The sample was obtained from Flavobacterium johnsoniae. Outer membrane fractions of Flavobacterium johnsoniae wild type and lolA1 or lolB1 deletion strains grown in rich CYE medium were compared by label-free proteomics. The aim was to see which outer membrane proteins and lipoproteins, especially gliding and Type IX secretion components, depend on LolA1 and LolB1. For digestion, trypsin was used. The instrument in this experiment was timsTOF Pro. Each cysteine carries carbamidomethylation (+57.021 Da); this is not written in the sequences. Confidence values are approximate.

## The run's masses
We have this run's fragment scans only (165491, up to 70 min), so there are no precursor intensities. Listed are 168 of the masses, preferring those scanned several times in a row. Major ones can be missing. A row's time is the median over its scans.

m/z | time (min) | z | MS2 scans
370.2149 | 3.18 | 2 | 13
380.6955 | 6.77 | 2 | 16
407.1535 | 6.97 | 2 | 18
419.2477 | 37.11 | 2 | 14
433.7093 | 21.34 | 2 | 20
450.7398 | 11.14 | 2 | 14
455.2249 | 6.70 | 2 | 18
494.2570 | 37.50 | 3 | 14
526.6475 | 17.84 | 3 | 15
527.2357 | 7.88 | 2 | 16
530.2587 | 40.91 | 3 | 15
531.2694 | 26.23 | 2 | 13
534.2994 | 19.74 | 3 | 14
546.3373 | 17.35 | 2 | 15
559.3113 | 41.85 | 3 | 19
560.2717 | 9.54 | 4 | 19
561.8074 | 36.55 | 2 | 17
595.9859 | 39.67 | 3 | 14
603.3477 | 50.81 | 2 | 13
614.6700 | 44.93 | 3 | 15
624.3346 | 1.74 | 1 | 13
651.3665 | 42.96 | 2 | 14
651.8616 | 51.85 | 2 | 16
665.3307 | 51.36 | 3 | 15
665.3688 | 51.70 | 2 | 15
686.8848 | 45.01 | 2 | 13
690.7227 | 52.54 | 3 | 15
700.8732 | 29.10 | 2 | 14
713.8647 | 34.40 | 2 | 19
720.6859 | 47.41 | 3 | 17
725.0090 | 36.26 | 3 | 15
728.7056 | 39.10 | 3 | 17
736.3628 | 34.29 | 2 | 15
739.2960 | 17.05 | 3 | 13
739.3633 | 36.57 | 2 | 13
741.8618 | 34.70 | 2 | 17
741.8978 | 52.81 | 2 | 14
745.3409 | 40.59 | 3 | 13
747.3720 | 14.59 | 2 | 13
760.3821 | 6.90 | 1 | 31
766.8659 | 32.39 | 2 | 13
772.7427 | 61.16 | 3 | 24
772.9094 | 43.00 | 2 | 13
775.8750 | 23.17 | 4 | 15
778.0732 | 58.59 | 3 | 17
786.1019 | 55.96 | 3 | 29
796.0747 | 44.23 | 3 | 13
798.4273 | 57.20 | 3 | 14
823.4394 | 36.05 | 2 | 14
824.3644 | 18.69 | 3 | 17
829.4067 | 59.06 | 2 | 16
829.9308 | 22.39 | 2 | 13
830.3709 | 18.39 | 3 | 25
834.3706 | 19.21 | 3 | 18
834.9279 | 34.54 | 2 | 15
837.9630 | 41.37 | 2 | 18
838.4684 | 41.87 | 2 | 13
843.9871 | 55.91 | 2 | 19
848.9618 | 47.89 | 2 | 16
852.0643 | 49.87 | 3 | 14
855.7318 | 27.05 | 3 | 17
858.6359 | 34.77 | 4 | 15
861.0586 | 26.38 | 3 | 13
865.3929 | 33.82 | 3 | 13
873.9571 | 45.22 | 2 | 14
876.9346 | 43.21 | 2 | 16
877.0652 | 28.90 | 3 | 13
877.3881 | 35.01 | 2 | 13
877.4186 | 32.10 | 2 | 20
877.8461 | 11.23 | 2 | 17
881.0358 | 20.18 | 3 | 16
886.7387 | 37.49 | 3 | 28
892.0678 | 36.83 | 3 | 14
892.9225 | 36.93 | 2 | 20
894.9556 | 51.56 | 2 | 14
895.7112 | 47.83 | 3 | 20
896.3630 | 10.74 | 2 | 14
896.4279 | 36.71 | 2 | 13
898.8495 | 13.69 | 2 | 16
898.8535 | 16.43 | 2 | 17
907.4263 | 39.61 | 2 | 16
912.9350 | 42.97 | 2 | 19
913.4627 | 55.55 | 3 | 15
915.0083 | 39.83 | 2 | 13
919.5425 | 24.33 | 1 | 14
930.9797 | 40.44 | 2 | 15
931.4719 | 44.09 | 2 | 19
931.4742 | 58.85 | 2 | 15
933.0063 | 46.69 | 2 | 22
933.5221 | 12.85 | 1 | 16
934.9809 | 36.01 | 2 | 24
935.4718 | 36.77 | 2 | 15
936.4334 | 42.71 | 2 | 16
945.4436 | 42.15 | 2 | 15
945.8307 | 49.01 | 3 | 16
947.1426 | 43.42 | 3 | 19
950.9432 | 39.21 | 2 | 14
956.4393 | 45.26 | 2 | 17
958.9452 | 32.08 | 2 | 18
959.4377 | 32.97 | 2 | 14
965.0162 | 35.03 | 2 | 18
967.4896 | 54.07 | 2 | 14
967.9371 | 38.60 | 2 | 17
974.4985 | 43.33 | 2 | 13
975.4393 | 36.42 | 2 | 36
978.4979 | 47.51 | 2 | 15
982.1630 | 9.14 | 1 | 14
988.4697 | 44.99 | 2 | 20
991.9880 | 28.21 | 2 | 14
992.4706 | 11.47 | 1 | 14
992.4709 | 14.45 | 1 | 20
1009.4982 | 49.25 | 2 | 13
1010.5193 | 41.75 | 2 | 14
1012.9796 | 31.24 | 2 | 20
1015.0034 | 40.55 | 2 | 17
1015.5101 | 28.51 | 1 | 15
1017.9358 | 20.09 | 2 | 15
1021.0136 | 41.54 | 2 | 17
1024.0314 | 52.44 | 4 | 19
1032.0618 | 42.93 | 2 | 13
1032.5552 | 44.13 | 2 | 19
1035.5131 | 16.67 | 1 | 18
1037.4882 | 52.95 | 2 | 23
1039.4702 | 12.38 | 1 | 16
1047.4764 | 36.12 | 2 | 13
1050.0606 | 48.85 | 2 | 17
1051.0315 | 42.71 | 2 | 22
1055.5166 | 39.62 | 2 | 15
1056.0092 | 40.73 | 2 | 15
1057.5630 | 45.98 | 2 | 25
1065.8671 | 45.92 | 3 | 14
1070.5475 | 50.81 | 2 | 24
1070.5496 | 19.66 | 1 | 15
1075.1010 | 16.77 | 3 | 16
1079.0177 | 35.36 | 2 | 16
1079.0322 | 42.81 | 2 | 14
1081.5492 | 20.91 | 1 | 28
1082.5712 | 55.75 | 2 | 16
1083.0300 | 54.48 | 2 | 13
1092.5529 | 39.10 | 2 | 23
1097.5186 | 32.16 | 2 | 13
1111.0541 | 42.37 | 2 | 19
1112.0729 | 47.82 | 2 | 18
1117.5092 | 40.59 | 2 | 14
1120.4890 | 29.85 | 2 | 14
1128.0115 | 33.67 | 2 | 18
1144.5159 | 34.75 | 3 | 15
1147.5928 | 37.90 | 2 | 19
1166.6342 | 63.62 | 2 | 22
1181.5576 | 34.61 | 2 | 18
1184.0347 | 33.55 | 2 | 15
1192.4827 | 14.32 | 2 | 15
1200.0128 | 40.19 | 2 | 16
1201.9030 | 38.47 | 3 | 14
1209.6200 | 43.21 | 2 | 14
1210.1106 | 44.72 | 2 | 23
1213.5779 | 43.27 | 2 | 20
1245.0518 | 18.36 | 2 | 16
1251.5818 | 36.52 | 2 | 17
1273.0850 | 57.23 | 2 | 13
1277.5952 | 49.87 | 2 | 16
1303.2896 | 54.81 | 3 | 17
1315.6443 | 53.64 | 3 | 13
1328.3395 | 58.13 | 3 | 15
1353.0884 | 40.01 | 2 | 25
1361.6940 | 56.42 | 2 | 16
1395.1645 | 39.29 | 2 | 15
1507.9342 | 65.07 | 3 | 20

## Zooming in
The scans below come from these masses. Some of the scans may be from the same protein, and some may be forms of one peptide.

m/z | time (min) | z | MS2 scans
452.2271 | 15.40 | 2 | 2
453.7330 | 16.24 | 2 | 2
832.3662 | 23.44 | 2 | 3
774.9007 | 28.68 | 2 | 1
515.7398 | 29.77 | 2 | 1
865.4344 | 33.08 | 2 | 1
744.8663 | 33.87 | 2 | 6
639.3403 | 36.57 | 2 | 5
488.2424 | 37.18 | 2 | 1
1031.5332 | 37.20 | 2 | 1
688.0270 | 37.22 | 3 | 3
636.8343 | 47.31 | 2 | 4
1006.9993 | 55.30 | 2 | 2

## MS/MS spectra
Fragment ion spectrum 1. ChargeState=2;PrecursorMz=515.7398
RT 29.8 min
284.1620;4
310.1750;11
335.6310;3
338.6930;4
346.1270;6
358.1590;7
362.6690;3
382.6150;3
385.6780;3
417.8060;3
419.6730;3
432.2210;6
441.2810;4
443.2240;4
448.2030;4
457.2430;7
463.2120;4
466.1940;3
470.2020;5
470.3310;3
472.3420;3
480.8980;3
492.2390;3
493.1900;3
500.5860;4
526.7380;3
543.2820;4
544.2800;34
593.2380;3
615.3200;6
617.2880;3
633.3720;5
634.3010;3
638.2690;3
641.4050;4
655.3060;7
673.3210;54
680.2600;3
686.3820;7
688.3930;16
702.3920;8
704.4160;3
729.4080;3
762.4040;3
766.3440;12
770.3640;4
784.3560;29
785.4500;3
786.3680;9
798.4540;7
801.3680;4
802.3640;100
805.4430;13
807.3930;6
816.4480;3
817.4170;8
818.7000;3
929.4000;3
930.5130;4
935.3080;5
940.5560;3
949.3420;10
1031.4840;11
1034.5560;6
Best match: DLEESFYK - confident
Source protein: Phosphomannomutase (SAMN05444388_10393, A0A1M5KJH4)
Peak annotations: 310.1750 [y2], 346.1270 [internal-EES], 358.1590 [b3], 457.2430 [y3], 493.1900 [internal-EESF], 544.2800 [y4], 655.3060 [y5-H2O], 673.3210 [y5], 784.3560 [y6-H2O], 802.3640 [y6]

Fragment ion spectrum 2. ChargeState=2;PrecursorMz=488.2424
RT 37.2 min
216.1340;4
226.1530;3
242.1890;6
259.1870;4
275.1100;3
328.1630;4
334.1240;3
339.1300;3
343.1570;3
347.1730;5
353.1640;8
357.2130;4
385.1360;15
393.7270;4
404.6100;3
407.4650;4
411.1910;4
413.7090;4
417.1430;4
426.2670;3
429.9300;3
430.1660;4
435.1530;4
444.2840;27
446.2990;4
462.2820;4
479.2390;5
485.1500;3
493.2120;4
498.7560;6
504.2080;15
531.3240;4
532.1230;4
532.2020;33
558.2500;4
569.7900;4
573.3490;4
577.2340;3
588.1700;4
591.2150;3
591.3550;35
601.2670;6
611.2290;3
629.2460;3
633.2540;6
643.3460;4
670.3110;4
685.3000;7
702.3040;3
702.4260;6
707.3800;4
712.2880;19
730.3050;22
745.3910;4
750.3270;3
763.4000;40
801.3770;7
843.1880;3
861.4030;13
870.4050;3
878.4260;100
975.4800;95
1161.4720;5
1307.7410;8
Best match: PDGDFPTVK - confident
Source protein: Phosphomannomutase (SAMN05444388_10393, A0A1M5KJH4)
Peak annotations: 385.1360 [b4], 426.2670 [y4-H2O], 435.1530 [internal-DGDF], 444.2840 [y4], 479.2390 [parent-H2O 2+], 504.2080 [a5], 532.2020 [b5], 573.3490 [y5-H2O], 591.3550 [y5], 712.2880 [b7-H2O], 730.3050 [b7], 745.3910 [y7-H2O], 763.4000 [y7], 861.4030 [y8-NH3], 878.4260 [y8], 975.4800 [parent]

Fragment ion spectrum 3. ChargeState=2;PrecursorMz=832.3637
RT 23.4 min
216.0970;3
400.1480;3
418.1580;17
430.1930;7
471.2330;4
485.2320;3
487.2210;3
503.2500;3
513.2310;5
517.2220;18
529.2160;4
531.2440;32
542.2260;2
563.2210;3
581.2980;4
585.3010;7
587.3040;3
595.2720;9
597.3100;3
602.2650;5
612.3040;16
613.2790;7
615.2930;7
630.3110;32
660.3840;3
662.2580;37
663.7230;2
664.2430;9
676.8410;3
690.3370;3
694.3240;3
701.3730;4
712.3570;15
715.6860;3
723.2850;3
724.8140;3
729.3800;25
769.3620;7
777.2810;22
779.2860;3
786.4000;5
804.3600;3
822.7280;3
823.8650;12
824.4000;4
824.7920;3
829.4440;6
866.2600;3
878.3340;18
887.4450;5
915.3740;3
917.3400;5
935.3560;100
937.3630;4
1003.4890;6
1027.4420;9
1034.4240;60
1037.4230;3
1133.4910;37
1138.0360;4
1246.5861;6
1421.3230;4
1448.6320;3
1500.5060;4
Best match: TNSDIVVGTDPDCDR - confident
Source protein: Phosphomannomutase (SAMN05444388_10393, A0A1M5KJH4)
Peak annotations: 216.0970 [b2], 400.1480 [b4-H2O], 418.1580 [b4], 430.1930 [internal-NSDI], 503.2500 [a5], 513.2310 [b5-H2O], 531.2440 [b5], 612.3040 [b6-H2O], 613.2790 [b6-NH3], 630.3110 [b6], 662.2580 [y5], 712.3570 [b7-NH3], 724.8140 [y13 2+], 729.3800 [b7], 777.2810 [y6], 786.4000 [b8], 878.3340 [y7], 887.4450 [b9], 917.3400 [y8-H2O], 935.3560 [y8], 1034.4240 [y9], 1133.4910 [y10], 1246.5861 [y11], 1448.6320 [y13]

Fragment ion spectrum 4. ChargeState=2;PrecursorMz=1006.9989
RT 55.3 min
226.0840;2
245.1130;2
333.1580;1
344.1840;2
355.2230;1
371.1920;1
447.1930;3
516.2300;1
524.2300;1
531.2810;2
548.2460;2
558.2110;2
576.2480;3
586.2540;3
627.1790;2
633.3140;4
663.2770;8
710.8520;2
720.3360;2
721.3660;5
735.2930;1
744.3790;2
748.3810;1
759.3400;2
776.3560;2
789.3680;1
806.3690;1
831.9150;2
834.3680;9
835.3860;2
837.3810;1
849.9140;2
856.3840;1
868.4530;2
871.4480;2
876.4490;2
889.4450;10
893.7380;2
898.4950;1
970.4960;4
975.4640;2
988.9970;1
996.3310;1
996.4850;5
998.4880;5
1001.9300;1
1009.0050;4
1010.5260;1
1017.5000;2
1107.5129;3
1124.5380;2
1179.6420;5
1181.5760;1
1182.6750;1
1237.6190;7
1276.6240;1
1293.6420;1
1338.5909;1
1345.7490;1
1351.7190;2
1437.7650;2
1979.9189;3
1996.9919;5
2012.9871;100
Best match: FNANESLIQYIDTEIDK - tentative; alternatively FNANESLIQYIDTELDK - tentative
Leucine and isoleucine cannot be told apart here.
Source protein: Phosphomannomutase (SAMN05444388_10393, A0A1M5KJH4)
Peak annotations (best match): 245.1130 [y2-NH3], 333.1580 [b3], 344.1840 [internal-TEI], 447.1930 [b4], 548.2460 [a5], 576.2480 [b5], 663.2770 [b6], 710.8520 [y12-NH3 2+], 720.3360 [y6], 759.3400 [b7-NH3], 776.3560 [b7], 831.9150 [y14-H2O 2+], 871.4480 [b8-H2O], 876.4490 [y15 2+], 889.4450 [b8], 996.4850 [y8], 998.4880 [parent-NH3 2+], 1017.5000 [b9], 1107.5129 [y9-NH3], 1124.5380 [y9], 1237.6190 [y10], 1276.6240 [b11-NH3], 1293.6420 [b11], 1437.7650 [y12], 2012.9871 [parent]

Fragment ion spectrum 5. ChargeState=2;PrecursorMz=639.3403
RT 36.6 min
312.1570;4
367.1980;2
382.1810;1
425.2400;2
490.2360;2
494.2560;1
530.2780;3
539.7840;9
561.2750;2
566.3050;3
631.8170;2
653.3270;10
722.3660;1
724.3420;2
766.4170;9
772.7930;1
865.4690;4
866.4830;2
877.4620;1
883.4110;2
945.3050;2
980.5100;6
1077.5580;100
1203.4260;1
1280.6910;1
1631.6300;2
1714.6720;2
Best match: SIPDVLSQAGYK - confident
Source protein: Phosphomannomutase (SAMN05444388_10393, A0A1M5KJH4)
Peak annotations: 312.1570 [internal-PDV], 367.1980 [y3], 425.2400 [internal-IPDV], 494.2560 [b5-H2O], 530.2780 [y10-H2O 2+], 653.3270 [y6], 766.4170 [y7], 865.4690 [y8], 980.5100 [y9], 1077.5580 [y10]

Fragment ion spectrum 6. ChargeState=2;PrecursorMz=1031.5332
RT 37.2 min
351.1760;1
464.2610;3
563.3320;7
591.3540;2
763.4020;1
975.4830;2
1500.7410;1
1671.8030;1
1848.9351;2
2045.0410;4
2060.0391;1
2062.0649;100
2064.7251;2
Best match: NVHIVPEQAVPDGDFPTVK - fairly confident
Source protein: Phosphomannomutase (SAMN05444388_10393, A0A1M5KJH4)
Peak annotations: 351.1760 [b3], 464.2610 [b4], 563.3320 [b5], 591.3540 [y5], 763.4020 [y7], 975.4830 [y9], 1848.9351 [y17], 2062.0649 [parent]

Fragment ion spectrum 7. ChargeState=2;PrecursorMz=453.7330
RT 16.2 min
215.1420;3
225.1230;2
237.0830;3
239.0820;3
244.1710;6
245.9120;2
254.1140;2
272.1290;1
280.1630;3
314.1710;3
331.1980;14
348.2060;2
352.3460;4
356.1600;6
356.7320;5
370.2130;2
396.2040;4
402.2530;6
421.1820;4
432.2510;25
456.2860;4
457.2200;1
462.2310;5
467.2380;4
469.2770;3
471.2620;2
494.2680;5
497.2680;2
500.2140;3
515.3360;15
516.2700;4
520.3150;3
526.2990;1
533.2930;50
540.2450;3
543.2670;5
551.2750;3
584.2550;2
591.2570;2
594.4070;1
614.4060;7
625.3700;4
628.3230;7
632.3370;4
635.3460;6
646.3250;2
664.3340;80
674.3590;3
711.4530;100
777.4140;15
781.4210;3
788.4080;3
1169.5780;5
Best match: ELMTTSPK - confident
Source protein: Phosphomannomutase (SAMN05444388_10393, A0A1M5KJH4)
Peak annotations: 215.1420 [a2], 225.1230 [b2-H2O], 314.1710 [y3-NH3], 331.1980 [y3], 356.1600 [b3-H2O], 516.2700 [y5-NH3], 533.2930 [y5], 646.3250 [y6-H2O], 664.3340 [y6], 777.4140 [y7]

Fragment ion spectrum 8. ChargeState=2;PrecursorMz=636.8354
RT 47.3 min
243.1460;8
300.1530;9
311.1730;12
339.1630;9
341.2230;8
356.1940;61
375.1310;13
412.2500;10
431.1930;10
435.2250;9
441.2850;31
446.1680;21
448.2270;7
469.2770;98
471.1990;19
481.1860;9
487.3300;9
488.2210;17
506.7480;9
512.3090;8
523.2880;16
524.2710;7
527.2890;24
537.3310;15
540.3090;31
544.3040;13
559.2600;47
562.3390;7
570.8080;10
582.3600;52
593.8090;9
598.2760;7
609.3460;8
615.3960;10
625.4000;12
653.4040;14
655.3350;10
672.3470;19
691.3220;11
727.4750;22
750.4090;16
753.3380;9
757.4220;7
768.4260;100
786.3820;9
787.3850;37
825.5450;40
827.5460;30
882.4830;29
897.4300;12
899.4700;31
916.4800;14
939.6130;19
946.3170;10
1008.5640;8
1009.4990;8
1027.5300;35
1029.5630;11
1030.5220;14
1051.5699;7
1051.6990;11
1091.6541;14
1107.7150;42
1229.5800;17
Best match: IQNIIADMQLN - confident
Source protein: Phosphomannomutase (SAMN05444388_10393, A0A1M5KJH4)
Peak annotations: 339.1630 [b3-NH3], 356.1940 [b3], 441.2850 [a4], 469.2770 [b4], 488.2210 [y4-NH3], 582.3600 [b5], 653.4040 [b6], 750.4090 [b7-H2O], 768.4260 [b7], 786.3820 [y7-H2O], 899.4700 [b8], 1027.5300 [b9]

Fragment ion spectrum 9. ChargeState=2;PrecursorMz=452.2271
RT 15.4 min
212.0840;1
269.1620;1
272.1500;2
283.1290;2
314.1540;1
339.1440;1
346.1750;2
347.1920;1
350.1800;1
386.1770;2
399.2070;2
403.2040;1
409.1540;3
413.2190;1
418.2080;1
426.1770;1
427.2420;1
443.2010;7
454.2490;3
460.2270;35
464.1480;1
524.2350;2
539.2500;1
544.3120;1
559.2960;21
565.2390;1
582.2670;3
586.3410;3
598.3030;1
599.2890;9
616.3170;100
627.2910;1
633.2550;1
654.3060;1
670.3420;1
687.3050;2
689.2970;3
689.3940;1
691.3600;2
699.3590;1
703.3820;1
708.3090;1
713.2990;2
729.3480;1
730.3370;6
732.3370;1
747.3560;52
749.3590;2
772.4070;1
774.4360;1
Best match: GVMGVGNNR - confident
Source protein: Phosphomannomutase (SAMN05444388_10393, A0A1M5KJH4)
Peak annotations: 386.1770 [y3-NH3], 403.2040 [y3], 443.2010 [y4-NH3], 460.2270 [y4], 559.2960 [y5], 599.2890 [y6-NH3], 616.3170 [y6], 730.3370 [y7-NH3], 747.3560 [y7]

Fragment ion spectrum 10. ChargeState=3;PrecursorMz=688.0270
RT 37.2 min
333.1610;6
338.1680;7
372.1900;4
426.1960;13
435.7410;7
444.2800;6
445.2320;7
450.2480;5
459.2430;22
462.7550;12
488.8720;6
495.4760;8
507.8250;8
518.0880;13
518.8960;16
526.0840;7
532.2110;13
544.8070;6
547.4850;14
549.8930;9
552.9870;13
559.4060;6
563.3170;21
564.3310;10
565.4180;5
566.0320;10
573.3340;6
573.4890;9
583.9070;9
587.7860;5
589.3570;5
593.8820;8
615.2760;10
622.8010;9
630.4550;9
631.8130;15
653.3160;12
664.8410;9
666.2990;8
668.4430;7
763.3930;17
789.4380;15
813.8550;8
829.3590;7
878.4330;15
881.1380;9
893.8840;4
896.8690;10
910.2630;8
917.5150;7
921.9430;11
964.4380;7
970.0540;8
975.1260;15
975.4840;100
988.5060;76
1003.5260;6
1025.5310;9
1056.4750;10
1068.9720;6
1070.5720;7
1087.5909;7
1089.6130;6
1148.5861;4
Compared with scan 2, the neutral mass is about 1086.59 Da heavier. Shared peaks include that scan's y4, y7 and y8.
Best match: NVHIVPEQAVPDGDFPTVK - fairly confident
Source protein: Phosphomannomutase (SAMN05444388_10393, A0A1M5KJH4)
Peak annotations: 333.1610 [b3-H2O], 426.1960 [internal-PEQA], 444.2800 [y4], 450.2480 [b8-H2O 2+], 459.2430 [b8 2+], 573.3340 [y5-H2O], 763.3930 [y7], 789.4380 [b7], 878.4330 [y8], 975.4840 [y9], 988.5060 [b9], 1070.5720 [b10-NH3], 1087.5909 [b10]

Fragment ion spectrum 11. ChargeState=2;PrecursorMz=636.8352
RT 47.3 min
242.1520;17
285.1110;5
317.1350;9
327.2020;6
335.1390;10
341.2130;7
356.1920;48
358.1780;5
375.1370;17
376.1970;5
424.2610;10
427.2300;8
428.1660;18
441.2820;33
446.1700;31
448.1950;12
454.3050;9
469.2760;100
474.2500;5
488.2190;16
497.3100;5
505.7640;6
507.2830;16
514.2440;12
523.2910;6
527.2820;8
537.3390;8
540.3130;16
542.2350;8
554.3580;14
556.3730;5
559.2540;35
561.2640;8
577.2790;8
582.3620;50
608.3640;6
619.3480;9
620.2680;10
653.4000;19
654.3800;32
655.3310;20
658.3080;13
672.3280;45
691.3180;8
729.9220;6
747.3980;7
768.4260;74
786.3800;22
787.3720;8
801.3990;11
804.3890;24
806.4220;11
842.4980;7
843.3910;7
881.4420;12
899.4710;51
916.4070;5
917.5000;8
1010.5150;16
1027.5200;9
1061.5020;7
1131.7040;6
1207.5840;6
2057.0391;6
Same precursor as scan 8 and at about the same time. The peaks in common include scan 8's b3, b4, b5, b6, b7, b8 and b9.
Best match: IQNIIADMQLN - confident
Source protein: Phosphomannomutase (SAMN05444388_10393, A0A1M5KJH4)
Peak annotations: 242.1520 [b2], 356.1920 [b3], 375.1370 [internal-DMQ], 441.2820 [a4], 446.1700 [internal-ADMQ], 469.2760 [b4], 488.2190 [y4-NH3], 582.3620 [b5], 620.2680 [y5], 653.4000 [b6], 691.3180 [y6], 768.4260 [b7], 786.3800 [y7-H2O], 787.3720 [y7-NH3], 804.3890 [y7], 881.4420 [b8-H2O], 899.4710 [b8], 1010.5150 [b9-NH3], 1027.5200 [b9]

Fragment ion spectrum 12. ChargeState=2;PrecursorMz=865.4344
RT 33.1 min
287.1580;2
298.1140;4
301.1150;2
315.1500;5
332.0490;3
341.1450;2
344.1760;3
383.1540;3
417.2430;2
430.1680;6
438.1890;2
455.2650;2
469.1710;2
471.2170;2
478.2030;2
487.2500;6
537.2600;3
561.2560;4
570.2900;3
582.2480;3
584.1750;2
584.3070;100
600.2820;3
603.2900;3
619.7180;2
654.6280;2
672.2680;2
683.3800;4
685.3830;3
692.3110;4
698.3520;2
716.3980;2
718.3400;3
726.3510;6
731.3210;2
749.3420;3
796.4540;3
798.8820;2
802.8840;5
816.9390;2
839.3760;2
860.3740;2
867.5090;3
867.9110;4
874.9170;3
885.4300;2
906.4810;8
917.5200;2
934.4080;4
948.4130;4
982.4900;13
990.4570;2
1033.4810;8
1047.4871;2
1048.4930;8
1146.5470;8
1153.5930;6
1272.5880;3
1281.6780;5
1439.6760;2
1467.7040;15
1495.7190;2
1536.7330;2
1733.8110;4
Best match: VYWQDGGQIVPPQDK - confident
Source protein: Phosphomannomutase (SAMN05444388_10393, A0A1M5KJH4)
Peak annotations: 301.1150 [internal-QDG], 341.1450 [internal-PQD], 487.2500 [y4], 584.3070 [y5], 683.3800 [y6], 692.3110 [b5], 731.3210 [b6-H2O], 796.4540 [y7], 934.4080 [b8], 1047.4871 [b9], 1146.5470 [b10], 1153.5930 [y11], 1467.7040 [y13]

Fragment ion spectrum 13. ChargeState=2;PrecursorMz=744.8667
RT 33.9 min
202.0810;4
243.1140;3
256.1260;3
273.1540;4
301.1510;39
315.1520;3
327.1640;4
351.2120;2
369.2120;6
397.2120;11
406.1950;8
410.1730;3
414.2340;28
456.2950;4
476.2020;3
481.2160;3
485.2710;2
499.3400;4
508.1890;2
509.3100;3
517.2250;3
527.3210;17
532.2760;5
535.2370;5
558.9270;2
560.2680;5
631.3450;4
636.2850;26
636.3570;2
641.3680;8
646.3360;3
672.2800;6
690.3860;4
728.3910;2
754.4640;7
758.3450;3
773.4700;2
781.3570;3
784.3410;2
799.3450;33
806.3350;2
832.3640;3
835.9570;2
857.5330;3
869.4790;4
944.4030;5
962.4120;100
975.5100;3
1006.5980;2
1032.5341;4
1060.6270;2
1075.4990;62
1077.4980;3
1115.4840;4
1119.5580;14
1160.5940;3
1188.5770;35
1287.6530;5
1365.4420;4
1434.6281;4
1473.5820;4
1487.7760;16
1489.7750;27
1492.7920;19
Best match: SNVLIYYTEDGSK - confident
Source protein: Phosphomannomutase (SAMN05444388_10393, A0A1M5KJH4)
Peak annotations: 202.0810 [b2], 273.1540 [a3], 301.1510 [b3], 397.2120 [b4-NH3], 406.1950 [y4], 414.2340 [b4], 509.3100 [b5-H2O], 517.2250 [y5-H2O], 527.3210 [b5], 535.2370 [y5], 636.2850 [y6], 690.3860 [b6], 799.3450 [y7], 944.4030 [y8-H2O], 962.4120 [y8], 1075.4990 [y9], 1188.5770 [y10], 1287.6530 [y11]

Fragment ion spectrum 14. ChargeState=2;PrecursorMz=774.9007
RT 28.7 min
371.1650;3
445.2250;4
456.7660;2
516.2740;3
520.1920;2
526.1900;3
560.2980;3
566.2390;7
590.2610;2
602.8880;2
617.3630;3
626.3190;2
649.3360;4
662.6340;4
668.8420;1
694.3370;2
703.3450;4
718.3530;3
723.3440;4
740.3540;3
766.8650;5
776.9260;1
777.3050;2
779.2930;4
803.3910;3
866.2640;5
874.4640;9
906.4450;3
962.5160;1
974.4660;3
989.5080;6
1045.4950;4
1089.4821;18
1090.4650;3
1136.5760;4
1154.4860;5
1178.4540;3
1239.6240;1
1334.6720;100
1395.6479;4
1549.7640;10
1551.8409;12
Best match: LTPTFDQETQAAVK - confident
Source protein: Phosphomannomutase (SAMN05444388_10393, A0A1M5KJH4)
Peak annotations: 560.2980 [b5], 617.3630 [y6], 718.3530 [y13 2+], 803.3910 [b7], 874.4640 [y8], 989.5080 [y9], 1136.5760 [y10], 1334.6720 [y12]

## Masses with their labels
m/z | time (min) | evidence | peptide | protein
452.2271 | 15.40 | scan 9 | GVMGVGNNR | Phosphomannomutase (A0A1M5KJH4)
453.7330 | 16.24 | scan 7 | ELMTTSPK | Phosphomannomutase (A0A1M5KJH4)
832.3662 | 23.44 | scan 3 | TNSDIVVGTDPDCDR | Phosphomannomutase (A0A1M5KJH4)
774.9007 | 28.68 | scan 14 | LTPTFDQETQAAVK | Phosphomannomutase (A0A1M5KJH4)
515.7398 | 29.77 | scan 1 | DLEESFYK | Phosphomannomutase (A0A1M5KJH4)
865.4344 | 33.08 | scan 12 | VYWQDGGQIVPPQDK | Phosphomannomutase (A0A1M5KJH4)
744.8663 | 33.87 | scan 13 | SNVLIYYTEDGSK | Phosphomannomutase (A0A1M5KJH4)
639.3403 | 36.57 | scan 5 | SIPDVLSQAGYK | Phosphomannomutase (A0A1M5KJH4)
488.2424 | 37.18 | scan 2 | PDGDFPTVK | Phosphomannomutase (A0A1M5KJH4)
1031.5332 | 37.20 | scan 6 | NVHIVPEQAVPDGDFPTVK | Phosphomannomutase (A0A1M5KJH4)
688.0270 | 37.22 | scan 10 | NVHIVPEQAVPDGDFPTVK | Phosphomannomutase (A0A1M5KJH4)
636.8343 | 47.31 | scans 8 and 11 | IQNIIADMQLN | Phosphomannomutase (A0A1M5KJH4)
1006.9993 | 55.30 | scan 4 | FNANESLIQYIDTEIDK (I or L uncertain) | Phosphomannomutase (A0A1M5KJH4)

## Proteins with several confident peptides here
- Scans 1, 2, 3, 4, 5, 6, 7, 8, 9, 10, 11, 12, 13 and 14: 12 peptides of Phosphomannomutase (SAMN05444388_10393, A0A1M5KJH4). These scans cover residues 15-44, 55-63, 160-174, 190-206, 242-272, 292-306, 514-526 and 565-575 of its 575 residues.